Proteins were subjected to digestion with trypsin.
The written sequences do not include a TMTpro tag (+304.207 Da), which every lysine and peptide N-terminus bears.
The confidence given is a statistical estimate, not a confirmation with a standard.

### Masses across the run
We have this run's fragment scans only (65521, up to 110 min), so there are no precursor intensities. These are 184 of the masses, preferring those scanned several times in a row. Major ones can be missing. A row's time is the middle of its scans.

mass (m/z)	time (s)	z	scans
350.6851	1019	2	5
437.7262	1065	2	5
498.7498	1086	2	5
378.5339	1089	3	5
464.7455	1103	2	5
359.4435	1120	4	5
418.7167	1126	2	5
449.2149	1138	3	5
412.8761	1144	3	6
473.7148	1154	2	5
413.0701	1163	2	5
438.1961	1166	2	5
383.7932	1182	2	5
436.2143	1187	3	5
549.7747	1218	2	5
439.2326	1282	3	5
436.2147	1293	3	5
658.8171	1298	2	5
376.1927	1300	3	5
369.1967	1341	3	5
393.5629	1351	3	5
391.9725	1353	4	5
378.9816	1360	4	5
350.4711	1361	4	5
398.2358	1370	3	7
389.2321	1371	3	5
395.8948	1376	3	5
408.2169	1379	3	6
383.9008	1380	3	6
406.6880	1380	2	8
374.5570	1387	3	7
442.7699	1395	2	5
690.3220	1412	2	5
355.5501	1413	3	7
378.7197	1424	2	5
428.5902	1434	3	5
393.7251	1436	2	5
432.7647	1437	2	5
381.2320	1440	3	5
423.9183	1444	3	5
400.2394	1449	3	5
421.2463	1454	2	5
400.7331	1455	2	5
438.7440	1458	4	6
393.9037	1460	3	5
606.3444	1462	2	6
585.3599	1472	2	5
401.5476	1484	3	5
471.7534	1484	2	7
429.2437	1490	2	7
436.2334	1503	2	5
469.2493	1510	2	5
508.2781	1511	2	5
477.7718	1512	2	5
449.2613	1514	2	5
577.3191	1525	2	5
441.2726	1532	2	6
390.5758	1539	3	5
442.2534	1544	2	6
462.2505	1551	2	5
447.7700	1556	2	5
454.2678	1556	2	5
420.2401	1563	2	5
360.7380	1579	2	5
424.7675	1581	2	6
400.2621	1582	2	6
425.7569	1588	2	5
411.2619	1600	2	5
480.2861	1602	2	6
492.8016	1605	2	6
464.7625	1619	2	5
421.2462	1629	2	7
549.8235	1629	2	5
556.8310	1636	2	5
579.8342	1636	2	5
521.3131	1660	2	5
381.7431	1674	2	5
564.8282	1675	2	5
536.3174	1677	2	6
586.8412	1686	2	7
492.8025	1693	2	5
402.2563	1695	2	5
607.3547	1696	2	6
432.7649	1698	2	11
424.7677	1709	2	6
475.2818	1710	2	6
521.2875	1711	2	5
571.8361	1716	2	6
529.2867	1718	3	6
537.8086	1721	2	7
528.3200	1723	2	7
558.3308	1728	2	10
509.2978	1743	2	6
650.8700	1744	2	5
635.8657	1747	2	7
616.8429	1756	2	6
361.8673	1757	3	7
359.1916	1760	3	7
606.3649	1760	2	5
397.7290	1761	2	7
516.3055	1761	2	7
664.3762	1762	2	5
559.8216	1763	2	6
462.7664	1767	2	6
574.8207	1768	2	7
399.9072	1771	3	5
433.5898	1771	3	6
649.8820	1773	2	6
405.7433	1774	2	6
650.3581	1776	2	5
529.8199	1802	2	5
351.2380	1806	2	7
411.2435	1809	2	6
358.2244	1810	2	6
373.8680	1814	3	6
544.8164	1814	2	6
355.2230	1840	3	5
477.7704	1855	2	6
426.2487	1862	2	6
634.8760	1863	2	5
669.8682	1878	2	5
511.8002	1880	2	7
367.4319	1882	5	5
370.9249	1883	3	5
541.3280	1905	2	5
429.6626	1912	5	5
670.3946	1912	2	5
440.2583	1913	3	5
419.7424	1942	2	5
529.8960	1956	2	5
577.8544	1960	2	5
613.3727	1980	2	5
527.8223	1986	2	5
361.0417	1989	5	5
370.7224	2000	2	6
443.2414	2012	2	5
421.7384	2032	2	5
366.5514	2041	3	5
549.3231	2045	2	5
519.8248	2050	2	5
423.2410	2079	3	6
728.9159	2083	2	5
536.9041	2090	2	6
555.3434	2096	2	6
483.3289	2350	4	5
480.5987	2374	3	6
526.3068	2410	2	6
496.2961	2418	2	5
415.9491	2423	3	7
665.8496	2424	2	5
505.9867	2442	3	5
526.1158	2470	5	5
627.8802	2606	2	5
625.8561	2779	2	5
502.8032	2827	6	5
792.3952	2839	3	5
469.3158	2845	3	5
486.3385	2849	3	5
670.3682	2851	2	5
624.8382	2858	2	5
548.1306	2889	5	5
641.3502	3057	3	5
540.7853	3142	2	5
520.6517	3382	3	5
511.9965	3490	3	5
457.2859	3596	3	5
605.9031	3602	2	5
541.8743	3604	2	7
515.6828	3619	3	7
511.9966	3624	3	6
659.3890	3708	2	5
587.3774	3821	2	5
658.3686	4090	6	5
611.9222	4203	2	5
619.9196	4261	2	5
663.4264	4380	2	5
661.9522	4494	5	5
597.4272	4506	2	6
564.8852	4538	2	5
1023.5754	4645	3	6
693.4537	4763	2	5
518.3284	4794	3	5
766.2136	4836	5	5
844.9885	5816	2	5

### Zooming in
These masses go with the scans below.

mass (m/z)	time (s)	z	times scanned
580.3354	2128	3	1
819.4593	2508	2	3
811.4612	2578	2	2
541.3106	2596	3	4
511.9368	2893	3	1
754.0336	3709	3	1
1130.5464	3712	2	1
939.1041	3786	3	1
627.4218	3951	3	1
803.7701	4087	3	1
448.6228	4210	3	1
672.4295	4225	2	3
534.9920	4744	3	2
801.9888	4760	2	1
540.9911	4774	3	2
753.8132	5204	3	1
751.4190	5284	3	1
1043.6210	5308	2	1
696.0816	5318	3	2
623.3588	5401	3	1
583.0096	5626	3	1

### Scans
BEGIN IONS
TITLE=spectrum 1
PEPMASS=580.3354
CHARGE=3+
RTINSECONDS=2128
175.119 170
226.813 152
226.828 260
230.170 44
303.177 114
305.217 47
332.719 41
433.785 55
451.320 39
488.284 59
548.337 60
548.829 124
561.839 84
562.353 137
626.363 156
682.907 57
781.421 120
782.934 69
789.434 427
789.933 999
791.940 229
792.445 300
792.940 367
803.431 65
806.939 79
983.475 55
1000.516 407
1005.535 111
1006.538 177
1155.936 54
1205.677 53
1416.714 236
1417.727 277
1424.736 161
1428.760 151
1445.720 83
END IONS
Top candidate: KEQQEIAER
Confidence: highly likely
Other candidates: none found
Peak assignments: y1 175.119, cleaved tag 305.217, b2^2 433.785, y4 488.284, b4^2 561.839, b5^2 626.363, b6^2 682.907, b8^2 782.934

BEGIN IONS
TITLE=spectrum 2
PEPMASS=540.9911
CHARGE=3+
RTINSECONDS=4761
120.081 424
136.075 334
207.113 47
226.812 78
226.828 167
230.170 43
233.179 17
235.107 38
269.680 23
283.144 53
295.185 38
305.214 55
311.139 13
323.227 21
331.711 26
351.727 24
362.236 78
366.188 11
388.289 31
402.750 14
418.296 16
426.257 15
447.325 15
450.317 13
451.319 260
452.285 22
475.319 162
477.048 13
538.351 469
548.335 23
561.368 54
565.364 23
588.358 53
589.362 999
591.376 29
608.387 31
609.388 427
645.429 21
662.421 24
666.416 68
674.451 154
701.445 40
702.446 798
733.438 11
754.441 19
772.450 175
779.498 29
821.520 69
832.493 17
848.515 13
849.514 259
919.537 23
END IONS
Top candidate: GLNLFYASK
Confidence: almost certain
Other candidates: none found
Peak assignments: Imm-F 120.081, Imm-Y 136.075, YA-CO internal 207.113, YA internal 235.107, y2^2 269.680, FY-CO internal 283.144, cleaved tag 305.214, FY internal 311.139, b1 362.236, a2 447.325, y1 451.319, b2 475.319, y2 538.351, a3 561.368, b3 589.362, y3-H2O 591.376, y3 609.388, a4 674.451, b4 702.446, y4-H2O 754.441, y4 772.450, a5 821.520, b5-NH3 832.493, b5 849.514

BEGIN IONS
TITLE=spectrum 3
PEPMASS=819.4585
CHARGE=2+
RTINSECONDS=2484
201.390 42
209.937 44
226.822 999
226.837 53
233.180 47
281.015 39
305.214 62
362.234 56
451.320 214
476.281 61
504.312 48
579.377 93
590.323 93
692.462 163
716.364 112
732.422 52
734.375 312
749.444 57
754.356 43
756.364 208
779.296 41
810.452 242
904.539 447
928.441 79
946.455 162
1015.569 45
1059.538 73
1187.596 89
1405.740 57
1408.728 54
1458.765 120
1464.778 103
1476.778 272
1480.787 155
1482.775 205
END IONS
Top candidate: unknown

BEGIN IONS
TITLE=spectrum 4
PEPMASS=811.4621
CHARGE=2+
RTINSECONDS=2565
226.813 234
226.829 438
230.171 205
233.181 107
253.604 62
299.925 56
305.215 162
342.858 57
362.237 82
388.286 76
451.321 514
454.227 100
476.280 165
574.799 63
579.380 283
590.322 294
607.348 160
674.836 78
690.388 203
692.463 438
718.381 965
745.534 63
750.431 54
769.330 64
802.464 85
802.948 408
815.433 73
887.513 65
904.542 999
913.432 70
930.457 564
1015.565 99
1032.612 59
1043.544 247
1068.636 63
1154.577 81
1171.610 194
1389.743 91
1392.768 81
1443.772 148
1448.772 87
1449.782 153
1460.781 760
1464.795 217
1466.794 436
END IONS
Top candidate: GNNQPDIQK
Confidence: almost certain
Other candidates: none found
Peak assignments: cleaved tag 305.215, b1 362.237, y1 451.321, QPDI internal 454.227, b2 476.280, y2 579.380, b3 590.322, a4 690.388, y3 692.463, b4 718.381, p-H2O^2 802.464, p-NH3^2 802.948, b5 815.433, y5-NH3 887.513, y5 904.542, b6-NH3 913.432, b6 930.457, b7 1043.544, b8-NH3 1154.577, b8 1171.610

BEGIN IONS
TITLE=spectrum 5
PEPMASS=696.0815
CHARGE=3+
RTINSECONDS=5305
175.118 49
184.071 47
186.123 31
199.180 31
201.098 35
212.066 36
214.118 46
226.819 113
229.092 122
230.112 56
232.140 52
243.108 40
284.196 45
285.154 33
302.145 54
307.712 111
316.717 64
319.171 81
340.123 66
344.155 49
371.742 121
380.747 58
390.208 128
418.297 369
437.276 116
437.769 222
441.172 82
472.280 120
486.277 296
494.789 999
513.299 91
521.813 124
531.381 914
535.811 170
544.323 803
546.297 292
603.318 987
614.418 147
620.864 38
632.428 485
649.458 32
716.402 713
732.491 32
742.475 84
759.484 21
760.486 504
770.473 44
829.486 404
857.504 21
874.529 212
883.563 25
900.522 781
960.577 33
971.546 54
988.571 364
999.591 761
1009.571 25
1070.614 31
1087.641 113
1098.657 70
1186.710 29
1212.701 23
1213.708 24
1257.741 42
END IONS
Top candidate: LITQNNVVAIIGGVASGR
Confidence: almost certain
Other candidates: none found
Peak assignments: y1 175.118, NV-CO internal 186.123, NN-CO internal 201.098, NV internal 214.118, NN internal 229.092, TQ internal 230.112, y2 232.140, QN internal 243.108, VAI internal 284.196, GGVA internal 285.154, y3-NH3 302.145, y3 319.171, TQN internal 344.155, y4 390.208, b1 418.297, b2 531.381, y6 546.297, y7 603.318, b3-H2O 614.418, b3 632.428, y8 716.402, a4 732.491, b4-H2O 742.475, b4 760.486, y9 829.486, b5-NH3 857.504, b5 874.529, y10 900.522, a6 960.577, b6-NH3 971.546, b6 988.571, y11 999.591, b7-NH3 1070.614, b7 1087.641, y12 1098.657, b8 1186.710, y13 1212.701, y13+i 1213.708, b9 1257.741

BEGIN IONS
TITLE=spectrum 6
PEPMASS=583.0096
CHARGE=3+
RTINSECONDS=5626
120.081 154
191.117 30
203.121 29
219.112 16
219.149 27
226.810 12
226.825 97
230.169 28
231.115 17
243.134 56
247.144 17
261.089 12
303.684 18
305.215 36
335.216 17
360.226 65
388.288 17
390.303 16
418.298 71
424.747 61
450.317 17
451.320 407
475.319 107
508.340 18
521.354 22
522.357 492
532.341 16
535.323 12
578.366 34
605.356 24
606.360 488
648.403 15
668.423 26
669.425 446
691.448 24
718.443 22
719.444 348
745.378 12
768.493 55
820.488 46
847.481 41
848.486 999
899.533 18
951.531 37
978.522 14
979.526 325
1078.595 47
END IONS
Top candidate: LGMLEMVFAK
Confidence: almost certain
Other candidates: none found
Peak assignments: Imm-F 120.081, FA-CO internal 191.117, MV-CO internal 203.121, FA internal 219.112, VF-CO internal 219.149, MV internal 231.115, LE internal 243.134, VF internal 247.144, EM internal 261.089, cleaved tag 305.215, y3^2 335.216, a1 390.303, b1 418.298, y1 451.320, b2 475.319, y2 522.357, a3 578.366, b3 606.360, y3 669.425, a4 691.448, b4 719.444, y4 768.493, a5 820.488, b5 848.486, y5 899.533, a6 951.531, b6 979.526, b7 1078.595

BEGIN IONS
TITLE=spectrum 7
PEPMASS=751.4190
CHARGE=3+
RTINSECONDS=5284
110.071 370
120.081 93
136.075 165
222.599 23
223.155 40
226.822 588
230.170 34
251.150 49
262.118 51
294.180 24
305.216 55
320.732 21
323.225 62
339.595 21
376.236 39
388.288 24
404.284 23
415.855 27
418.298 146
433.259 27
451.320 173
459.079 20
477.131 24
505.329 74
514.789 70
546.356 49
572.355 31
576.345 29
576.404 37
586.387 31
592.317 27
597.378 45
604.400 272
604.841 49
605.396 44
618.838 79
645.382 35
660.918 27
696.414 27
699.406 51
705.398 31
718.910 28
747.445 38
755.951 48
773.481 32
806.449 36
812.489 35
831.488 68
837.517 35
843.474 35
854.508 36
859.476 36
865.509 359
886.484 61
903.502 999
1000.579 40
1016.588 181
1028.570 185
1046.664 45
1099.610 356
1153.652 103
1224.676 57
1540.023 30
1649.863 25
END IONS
Top candidate: LSVFNYAHLPTIFAAQR
Confidence: more likely than not
Other candidates: LSVFNYAHLPTLFAAQR (less likely)
I/L variants: identical fragment masses.
Peak assignments, taking the likeliest candidate: Imm-H 110.071, Imm-F 120.081, Imm-Y 136.075, HL-CO internal 223.155, HL internal 251.150, FN internal 262.118, cleaved tag 305.216, b1 418.298, b2 505.329, a3 576.404, b3-H2O 586.387, y5 592.317, b3 604.400, b8^2 618.838, y6 705.398, y7 806.449, a5 837.517, b5 865.509, y8-NH3 886.484, y8 903.502, a6 1000.579, y9 1016.588, b6 1028.570, b7 1099.610, y10 1153.652, y11 1224.676

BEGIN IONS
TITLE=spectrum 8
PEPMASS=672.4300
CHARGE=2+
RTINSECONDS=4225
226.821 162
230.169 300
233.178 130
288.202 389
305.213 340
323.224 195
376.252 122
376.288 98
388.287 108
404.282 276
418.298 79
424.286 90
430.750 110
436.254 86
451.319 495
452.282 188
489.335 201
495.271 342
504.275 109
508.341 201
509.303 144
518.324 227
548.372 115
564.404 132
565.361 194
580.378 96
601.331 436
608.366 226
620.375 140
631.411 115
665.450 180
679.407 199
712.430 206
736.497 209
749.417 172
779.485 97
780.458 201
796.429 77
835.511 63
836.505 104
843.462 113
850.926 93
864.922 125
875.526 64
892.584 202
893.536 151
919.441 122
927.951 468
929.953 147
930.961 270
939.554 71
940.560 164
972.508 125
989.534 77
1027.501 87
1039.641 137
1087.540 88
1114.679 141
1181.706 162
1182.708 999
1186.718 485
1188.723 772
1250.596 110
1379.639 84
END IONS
Top candidate: FGVATLK
Confidence: almost certain
Other candidates: none found
Peak assignments: cleaved tag 305.213, a1 424.286, y1 451.319, b1 452.282, b2 509.303, y2 564.404, a3 580.378, b3 608.366, y3 665.450, b4 679.407, b5 780.458, b6-H2O 875.526, y6 892.584, b6 893.536
Another precursor seems to contribute: ALMEYDESLRSELR, charge 3, m/z 672.68; its peaks: y2 288.202, b2 489.335, y4 504.275, b3 620.375, b4 749.417, y8 989.534, b6 1027.501

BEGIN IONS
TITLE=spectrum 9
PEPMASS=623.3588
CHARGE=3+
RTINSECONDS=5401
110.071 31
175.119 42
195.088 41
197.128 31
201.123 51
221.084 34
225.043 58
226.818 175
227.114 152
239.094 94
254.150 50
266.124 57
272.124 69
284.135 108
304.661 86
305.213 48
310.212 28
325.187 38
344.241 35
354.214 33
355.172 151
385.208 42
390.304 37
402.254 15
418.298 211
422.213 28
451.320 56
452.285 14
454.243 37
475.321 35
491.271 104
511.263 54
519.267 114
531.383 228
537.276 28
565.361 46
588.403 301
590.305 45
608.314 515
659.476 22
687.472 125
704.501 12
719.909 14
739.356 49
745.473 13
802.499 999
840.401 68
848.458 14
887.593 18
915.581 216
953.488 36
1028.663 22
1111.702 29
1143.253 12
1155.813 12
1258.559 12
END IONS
Top candidate: LIGVDILTMPGVAGHA
Confidence: almost certain
Other candidates: none found
Peak assignments: Imm-H 110.071, GH internal 195.088, y2 227.114, PGV internal 254.150, y3-H2O 266.124, GVD internal 272.124, y3 284.135, y7^2 304.661, cleaved tag 305.213, PGVA internal 325.187, y4 355.172, IGVD internal 385.208, a1 390.304, b1 418.298, y5 454.243, y6 511.263, PGVAGH internal 519.267, b2 531.383, b3 588.403, y7 608.314, a4 659.476, b4 687.472, y8 739.356, b5 802.499, y9 840.401, a6 887.593, b6 915.581, y10 953.488, b7 1028.663, b8-H2O 1111.702

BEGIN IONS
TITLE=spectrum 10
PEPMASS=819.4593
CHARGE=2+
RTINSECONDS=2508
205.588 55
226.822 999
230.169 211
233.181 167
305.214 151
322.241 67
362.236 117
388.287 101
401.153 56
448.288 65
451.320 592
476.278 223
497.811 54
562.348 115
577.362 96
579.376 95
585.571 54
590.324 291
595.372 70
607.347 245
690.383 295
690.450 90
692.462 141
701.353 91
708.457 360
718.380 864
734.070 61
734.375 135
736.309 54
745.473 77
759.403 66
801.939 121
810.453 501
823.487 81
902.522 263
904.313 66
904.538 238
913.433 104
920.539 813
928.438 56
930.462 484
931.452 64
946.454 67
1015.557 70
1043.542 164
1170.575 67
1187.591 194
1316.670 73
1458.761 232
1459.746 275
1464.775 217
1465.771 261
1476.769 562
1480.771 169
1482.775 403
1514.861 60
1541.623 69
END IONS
Top candidate: none found

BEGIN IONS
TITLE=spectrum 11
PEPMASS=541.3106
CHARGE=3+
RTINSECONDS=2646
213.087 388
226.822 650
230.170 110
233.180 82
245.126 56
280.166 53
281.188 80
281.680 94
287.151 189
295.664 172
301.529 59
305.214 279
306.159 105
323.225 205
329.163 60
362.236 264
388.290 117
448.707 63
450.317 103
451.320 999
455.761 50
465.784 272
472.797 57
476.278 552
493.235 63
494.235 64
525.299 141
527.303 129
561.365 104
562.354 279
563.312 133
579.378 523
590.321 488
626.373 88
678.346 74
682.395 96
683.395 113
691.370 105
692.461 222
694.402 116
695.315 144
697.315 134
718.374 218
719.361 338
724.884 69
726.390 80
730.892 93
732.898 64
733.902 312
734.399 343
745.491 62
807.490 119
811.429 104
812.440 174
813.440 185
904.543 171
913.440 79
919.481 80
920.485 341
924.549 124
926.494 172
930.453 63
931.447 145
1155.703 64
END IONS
Same neutral mass as scan 4, in a different charge state. Shared peaks include scan 4's b2, b3, b4, b6, y1, y2, y3 and y5.
Top candidate: GNNQPDIQK
Confidence: almost certain
Other candidates: none found
Peak assignments: y2-NH3^2 281.680, cleaved tag 305.214, b1 362.236, y1 451.320, b2 476.278, y2-H2O 561.365, y2-NH3 562.354, y2 579.378, b3 590.321, y3 692.461, b4 718.374, y4 807.490, y5 904.543, b6-NH3 913.440, b6 930.453

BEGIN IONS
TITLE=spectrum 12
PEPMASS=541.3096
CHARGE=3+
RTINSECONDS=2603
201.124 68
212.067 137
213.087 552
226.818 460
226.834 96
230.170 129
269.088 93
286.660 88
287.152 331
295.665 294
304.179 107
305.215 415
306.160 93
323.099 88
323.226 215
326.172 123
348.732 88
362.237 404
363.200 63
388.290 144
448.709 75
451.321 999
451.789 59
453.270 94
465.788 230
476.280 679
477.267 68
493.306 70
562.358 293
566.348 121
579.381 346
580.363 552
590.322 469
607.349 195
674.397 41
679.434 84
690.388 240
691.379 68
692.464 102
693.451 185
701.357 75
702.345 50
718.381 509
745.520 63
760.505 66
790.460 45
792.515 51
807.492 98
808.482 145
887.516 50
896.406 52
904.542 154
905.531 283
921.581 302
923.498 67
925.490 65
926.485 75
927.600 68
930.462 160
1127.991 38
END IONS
The same neutral mass as scan 4, at another charge. Recurring here: scan 4's b2, b3, b4, b6, y1, y2, y3 and y5.
Top candidate: GNNQPDIQK
Confidence: almost certain
Other candidates: none found
Peak assignments: cleaved tag 305.215, PDI internal 326.172, b1 362.237, y1 451.321, b2 476.280, y2-NH3 562.358, y2 579.381, b3 590.322, a4 690.388, y3 692.464, b4-NH3 701.357, b4 718.381, y4-NH3 790.460, y4 807.492, y5-NH3 887.516, y5 904.542, b6 930.462

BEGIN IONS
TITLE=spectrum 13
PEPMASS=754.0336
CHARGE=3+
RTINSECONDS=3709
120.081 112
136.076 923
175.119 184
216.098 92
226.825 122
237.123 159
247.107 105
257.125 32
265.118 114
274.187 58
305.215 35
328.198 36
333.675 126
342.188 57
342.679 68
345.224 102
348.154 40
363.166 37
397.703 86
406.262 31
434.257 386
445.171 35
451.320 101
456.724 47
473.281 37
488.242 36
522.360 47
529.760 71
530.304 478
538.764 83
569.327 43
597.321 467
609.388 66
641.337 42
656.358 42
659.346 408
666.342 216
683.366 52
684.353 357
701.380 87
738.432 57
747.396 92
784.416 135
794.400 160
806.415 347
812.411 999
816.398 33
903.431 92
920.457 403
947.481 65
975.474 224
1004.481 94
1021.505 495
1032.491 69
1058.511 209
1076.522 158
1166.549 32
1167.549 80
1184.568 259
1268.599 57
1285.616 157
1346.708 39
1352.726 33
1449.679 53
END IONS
Top candidate: EYSQYTYTNFEGQAVR
Confidence: almost certain
Other candidates: none found
Peak assignments: Imm-F 120.081, Imm-Y 136.076, y1 175.119, SQ internal 216.098, YT-CO internal 237.123, YT-H2O internal 247.107, GQA internal 257.125, YT internal 265.118, y2 274.187, cleaved tag 305.215, y3-NH3 328.198, y3 345.224, TNF internal 363.166, a1 406.262, b1 434.257, y4 473.281, y5 530.304, a2 569.327, b2 597.321, y6-H2O 641.337, a3 656.358, y6 659.346, b3-H2O 666.342, b3 684.353, a4 784.416, b4-H2O 794.400, y7 806.415, b4 812.411, y8-NH3 903.431, y8 920.457, a5 947.481, b5 975.474, y9-NH3 1004.481, y9 1021.505, b6-H2O 1058.511, b6 1076.522, y10-H2O 1166.549, y10-NH3 1167.549, y10 1184.568, y11-NH3 1268.599, y11 1285.616

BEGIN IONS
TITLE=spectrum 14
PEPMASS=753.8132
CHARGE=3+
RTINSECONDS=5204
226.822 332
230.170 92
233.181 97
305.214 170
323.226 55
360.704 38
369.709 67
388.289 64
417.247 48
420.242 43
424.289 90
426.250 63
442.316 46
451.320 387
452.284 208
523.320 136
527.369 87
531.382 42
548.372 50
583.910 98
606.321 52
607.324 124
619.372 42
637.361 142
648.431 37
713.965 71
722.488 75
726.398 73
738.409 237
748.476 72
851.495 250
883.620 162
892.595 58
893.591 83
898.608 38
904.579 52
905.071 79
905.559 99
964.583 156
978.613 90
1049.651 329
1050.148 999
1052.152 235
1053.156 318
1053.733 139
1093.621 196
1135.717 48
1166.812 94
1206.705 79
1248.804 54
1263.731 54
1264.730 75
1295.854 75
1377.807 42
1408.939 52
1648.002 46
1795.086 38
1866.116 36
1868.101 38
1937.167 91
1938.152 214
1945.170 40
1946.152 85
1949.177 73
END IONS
Top candidate: FANTLLELGIKK
Confidence: almost certain
Other candidates: none found
Peak assignments: cleaved tag 305.214, a1 424.289, y2^2 442.316, y1 451.320, b1 452.284, b2 523.320, y4^2 527.369, y5^2 583.910, b3 637.361, y6^2 648.431, b4 738.409, b5 851.495, y2 883.620, y11^2 904.579, b6 964.583, y4 1053.733, b7 1093.621, y5 1166.812, b8 1206.705, b9 1263.731, b9+i 1264.730, y6 1295.854, y7 1408.939

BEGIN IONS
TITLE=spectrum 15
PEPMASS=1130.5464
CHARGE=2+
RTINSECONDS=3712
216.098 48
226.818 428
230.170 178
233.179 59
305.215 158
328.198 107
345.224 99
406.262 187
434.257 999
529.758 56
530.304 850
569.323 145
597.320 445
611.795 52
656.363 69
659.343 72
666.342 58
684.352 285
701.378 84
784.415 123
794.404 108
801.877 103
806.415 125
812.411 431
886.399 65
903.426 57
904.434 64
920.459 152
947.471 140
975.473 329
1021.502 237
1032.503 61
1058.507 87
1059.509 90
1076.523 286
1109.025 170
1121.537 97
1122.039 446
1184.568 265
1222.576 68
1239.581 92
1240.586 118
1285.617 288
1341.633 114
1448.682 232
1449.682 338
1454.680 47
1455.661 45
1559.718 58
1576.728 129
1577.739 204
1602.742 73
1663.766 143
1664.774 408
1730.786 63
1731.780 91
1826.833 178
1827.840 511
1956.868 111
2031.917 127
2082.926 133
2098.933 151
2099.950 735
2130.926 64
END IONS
The same neutral mass as scan 13, in a different charge state and at about the same time. Shared peaks include that scan's y3, y5, y6, y7, y8, y9, y10 and y11.
Top candidate: EYSQYTYTNFEGQAVR
Confidence: almost certain
Other candidates: none found
Peak assignments: SQ internal 216.098, cleaved tag 305.215, y3-NH3 328.198, y3 345.224, a1 406.262, b1 434.257, y5 530.304, a2 569.323, b2 597.320, a3 656.363, y6 659.343, b3-H2O 666.342, b3 684.352, a4 784.415, b4-H2O 794.404, y7 806.415, b4 812.411, y8-NH3 903.426, y8-NH3+i 904.434, y8 920.459, b5 975.473, y9 1021.502, b6-H2O 1058.507, b6-H2O+i 1059.509, b6 1076.523, p-H2O^2 1121.537, p-NH3^2 1122.039, y10 1184.568, b7 1239.581, b7+i 1240.586, y11 1285.617, y12 1448.682, y12+i 1449.682, b9 1454.680, y13-NH3 1559.718, y13 1576.728, y13+i 1577.739, y14 1663.766, b11 1730.786, b11+i 1731.780, y15 1826.833

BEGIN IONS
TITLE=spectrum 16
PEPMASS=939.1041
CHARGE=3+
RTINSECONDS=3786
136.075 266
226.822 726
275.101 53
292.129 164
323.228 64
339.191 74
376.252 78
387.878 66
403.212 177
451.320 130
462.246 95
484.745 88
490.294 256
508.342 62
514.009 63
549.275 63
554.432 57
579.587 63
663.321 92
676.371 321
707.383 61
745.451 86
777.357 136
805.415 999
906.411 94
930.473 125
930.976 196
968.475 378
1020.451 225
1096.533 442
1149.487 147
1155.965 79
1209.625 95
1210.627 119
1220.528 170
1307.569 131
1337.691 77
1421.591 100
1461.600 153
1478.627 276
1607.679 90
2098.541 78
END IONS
Top candidate: GQWEYQIQGNSAENENNSWTR
Confidence: almost certain
Other candidates: none found
Peak assignments: Imm-Y 136.075, YQ internal 292.129, y3 462.246, b2 490.294, y4 549.275, y5 663.321, b3 676.371, y6 777.357, b4 805.415, y7 906.411, b5 968.475, y8 1020.451, b6 1096.533, y9 1149.487, b7 1209.625, b7+i 1210.627, y10 1220.528, y11 1307.569, b8 1337.691, y12 1421.591, y13-NH3 1461.600, y13 1478.627

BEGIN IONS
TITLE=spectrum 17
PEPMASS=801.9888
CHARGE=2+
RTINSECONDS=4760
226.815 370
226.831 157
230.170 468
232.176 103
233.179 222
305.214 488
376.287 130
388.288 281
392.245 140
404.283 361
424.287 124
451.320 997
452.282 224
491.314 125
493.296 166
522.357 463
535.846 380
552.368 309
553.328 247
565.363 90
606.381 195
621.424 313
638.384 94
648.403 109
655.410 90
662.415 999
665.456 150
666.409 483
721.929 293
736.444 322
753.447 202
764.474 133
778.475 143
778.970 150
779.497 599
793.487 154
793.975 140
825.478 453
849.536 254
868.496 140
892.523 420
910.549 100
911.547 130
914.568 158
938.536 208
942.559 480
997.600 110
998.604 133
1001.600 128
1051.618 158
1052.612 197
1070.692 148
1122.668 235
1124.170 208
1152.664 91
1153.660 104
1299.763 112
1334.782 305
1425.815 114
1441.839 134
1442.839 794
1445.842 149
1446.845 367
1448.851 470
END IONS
Top candidate: STLFNALTK
Confidence: almost certain
Other candidates: none found
Peak assignments: cleaved tag 305.214, b1 392.245, y1 451.320, b2 493.296, y2 552.368, b3 606.381, y3 665.456, b4 753.447, p-NH3^2 793.487, b6 938.536, y6 997.600, y6+i 998.604, b7 1051.618, b7+i 1052.612, b8 1152.664, b8+i 1153.660

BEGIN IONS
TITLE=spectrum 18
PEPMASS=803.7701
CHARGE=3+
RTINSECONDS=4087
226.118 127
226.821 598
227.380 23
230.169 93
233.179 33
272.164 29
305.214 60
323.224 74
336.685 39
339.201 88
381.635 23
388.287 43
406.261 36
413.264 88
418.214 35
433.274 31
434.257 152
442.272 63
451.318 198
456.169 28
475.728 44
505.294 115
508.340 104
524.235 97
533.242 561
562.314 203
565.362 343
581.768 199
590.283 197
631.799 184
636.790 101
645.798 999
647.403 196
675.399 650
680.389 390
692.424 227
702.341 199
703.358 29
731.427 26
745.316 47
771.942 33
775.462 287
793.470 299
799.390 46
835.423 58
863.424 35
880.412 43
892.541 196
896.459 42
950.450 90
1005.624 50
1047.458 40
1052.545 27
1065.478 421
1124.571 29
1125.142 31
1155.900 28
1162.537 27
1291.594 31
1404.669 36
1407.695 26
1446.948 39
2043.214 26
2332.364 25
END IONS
Top candidate: HTEYDDPQLIVIDGGK picked at isotope +1
Confidence: almost certain
Other candidates: none found
Peak assignments: PQ internal 226.118, b2^2 272.164, cleaved tag 305.214, b3^2 336.685, PQL internal 339.201, b4^2 418.214, b1 442.272, y1 451.318, DDPQ internal 456.169, b5^2 475.728, y2 508.340, b6-H2O^2 524.235, b6^2 533.242, y3 565.362, b7^2 581.768, b8-H2O^2 636.790, b8^2 645.798, y4 680.389, b9^2 702.341, y5-H2O 775.462, y5 793.470, b4 835.423, y6 892.541, b5 950.450, y7 1005.624, b6-H2O 1047.458, b6 1065.478, b7 1162.537

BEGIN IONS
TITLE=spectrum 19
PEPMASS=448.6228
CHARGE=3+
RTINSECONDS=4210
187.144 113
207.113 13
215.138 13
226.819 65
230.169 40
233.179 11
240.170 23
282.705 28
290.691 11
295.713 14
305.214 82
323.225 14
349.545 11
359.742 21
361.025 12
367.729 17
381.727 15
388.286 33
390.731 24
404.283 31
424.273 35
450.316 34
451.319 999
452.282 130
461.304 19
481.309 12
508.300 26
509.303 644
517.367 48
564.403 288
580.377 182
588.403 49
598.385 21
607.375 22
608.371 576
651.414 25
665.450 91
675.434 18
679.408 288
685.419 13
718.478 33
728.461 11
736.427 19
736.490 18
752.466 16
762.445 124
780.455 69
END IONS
The same neutral mass as scan 8, at another charge and at about the same time. Shared peaks include that scan's b1, b2, b3, b4, b5, y1, y2 and y3.
Top candidate: FGVATLK
Confidence: almost certain
Other candidates: none found
Peak assignments: TL-CO internal 187.144, TL internal 215.138, y2^2 282.705, cleaved tag 305.214, y4-H2O^2 359.742, y1 451.319, b1 452.282, a2 481.309, b2 509.303, y2 564.403, a3 580.377, b3 608.371, a4 651.414, y3 665.450, b4 679.408, y4-H2O 718.478, y4 736.490, a5 752.466, b5-H2O 762.445, b5 780.455

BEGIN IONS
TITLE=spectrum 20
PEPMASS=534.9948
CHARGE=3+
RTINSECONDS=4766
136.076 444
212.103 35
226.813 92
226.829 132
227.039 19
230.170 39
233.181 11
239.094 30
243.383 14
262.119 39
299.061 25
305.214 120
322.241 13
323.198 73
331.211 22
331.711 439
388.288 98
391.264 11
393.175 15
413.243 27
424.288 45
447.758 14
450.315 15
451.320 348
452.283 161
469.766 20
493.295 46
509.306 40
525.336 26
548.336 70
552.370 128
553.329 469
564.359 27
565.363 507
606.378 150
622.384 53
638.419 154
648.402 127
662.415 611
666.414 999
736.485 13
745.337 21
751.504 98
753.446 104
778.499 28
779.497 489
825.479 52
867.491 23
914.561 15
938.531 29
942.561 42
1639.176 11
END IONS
Same neutral mass as scan 17, in a different charge state and at about the same time. Recurring here: scan 17's b2, b3, b4, b6, y1 and y2.
Top candidate: STLFNALTK
Confidence: highly likely
Other candidates: none found
Peak assignments: cleaved tag 305.214, y1 451.320, b2 493.295, y2 552.370, b3 606.378, y4 736.485, b4 753.446, b5 867.491, b6 938.531

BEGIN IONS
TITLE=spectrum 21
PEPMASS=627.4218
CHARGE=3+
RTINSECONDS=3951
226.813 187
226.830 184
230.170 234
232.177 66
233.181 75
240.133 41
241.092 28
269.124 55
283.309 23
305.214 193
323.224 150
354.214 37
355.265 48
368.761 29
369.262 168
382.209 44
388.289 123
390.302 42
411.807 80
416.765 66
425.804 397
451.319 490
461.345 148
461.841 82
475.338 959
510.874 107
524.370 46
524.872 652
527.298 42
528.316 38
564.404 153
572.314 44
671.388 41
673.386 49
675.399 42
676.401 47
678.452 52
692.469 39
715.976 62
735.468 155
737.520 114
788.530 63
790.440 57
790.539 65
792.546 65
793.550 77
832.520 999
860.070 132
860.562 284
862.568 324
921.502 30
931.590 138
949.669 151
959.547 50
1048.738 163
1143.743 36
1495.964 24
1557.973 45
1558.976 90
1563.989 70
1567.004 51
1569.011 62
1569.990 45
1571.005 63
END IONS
Top candidate: KLVVPGNLK
Confidence: almost certain
Other candidates: none found
Peak assignments: PGN internal 269.124, cleaved tag 305.214, b1^2 369.262, PGNL internal 382.209, y5^2 416.765, b2^2 425.804, y1 451.319, b3^2 475.338, b4^2 524.872, y2 564.404, y3 678.452, y4 735.468, b1 737.520, y5 832.520, y6 931.590, b3 949.669, b4 1048.738, y8 1143.743

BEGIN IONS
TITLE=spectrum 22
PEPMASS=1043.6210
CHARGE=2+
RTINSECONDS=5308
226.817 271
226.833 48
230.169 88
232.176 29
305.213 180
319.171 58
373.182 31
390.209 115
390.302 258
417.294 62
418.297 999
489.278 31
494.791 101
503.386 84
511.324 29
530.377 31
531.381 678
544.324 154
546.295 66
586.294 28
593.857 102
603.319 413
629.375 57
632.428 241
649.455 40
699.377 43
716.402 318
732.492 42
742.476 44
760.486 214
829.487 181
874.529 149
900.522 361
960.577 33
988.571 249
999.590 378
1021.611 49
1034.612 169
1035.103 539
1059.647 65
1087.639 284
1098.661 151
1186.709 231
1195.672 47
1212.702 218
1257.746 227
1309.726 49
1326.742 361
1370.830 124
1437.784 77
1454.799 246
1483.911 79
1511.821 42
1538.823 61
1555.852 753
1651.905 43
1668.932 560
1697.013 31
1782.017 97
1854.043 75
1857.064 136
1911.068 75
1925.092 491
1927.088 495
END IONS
The same neutral mass as scan 5, at another charge and at about the same time. The peaks in common include that scan's y6, y7, y8, y9, y10, y11, y12 and y13.
Top candidate: LITQNNVVAIIGGVASGR
Confidence: almost certain
Other candidates: none found
Peak assignments: cleaved tag 305.213, y3 319.171, y4-NH3 373.182, y4 390.209, a1 390.302, b1 418.297, y5 489.278, a2 503.386, b2 531.381, y6 546.295, y7-NH3 586.294, y7 603.319, b3 632.428, y8-NH3 699.377, y8 716.402, a4 732.492, b4-H2O 742.476, b4 760.486, y9 829.487, b5 874.529, y10 900.522, a6 960.577, b6 988.571, y11 999.590, p-H2O^2 1034.612, p-NH3^2 1035.103, a7 1059.647, b7 1087.639, y12 1098.661, b8 1186.709, y13-NH3 1195.672, y13 1212.702, b9 1257.746, y14-NH3 1309.726, y14 1326.742, b10 1370.830, y15-NH3 1437.784, y15 1454.799, b11 1483.911, y16-NH3 1538.823, y16 1555.852, y17-NH3 1651.905, y17 1668.932, b14 1697.013

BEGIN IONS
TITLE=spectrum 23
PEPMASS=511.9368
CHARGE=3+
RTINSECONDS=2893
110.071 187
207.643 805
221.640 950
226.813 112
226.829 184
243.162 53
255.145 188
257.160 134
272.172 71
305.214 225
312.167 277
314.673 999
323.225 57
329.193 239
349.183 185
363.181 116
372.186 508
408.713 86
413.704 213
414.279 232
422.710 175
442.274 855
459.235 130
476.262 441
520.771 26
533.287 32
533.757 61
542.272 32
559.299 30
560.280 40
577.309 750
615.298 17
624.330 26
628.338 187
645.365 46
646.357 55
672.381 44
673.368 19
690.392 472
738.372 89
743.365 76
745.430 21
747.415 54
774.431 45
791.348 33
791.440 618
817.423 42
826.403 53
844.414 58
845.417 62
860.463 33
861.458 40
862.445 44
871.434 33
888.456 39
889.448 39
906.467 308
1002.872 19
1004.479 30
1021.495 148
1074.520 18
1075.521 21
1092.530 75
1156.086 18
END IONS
Top candidate: HADN[Deamidated]TLTFGPR
Confidence: almost certain
Other candidates: none found
Peak assignments: Imm-H 110.071, b1^2 221.640, y2-NH3 255.145, b2^2 257.160, y2 272.172, cleaved tag 305.214, y3-NH3 312.167, b3^2 314.673, y3 329.193, b4-H2O^2 363.181, b4^2 372.186, b5-H2O^2 413.704, a1 414.279, b5^2 422.710, b1 442.274, y4-NH3 459.235, y4 476.262, b7-H2O^2 520.771, y5-H2O 559.299, y5-NH3 560.280, y5 577.309, b3 628.338, y6-H2O 672.381, y6-NH3 673.368, y6 690.392, b4 743.365, y7 791.440, b5-H2O 826.403, b5 844.414, b5+i 845.417, y8-H2O 888.456, y8-NH3 889.448, y8 906.467, y9 1021.495, y10-H2O 1074.520, y10-H2O+i 1075.521, y10 1092.530

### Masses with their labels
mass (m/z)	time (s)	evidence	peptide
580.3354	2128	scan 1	KEQQEIAER
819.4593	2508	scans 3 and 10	no label
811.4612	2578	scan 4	GNNQPDIQK
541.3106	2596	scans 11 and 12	GNNQPDIQK
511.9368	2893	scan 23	HADN[Deamidated]TLTFGPR
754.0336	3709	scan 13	EYSQYTYTNFEGQAVR
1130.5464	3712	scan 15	EYSQYTYTNFEGQAVR
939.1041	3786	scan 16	GQWEYQIQGNSAENENNSWTR
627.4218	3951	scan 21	KLVVPGNLK
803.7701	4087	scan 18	HTEYDDPQLIVIDGGK picked at isotope +1
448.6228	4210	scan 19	FGVATLK
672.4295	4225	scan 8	FGVATLK
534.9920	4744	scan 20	STLFNALTK
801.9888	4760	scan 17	STLFNALTK
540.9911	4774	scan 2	GLNLFYASK
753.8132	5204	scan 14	FANTLLELGIKK
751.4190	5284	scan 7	LSVFNYAHLPTIFAAQR (I or L uncertain)
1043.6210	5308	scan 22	LITQNNVVAIIGGVASGR
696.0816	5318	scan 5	LITQNNVVAIIGGVASGR
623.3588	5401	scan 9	LIGVDILTMPGVAGHA
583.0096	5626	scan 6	LGMLEMVFAK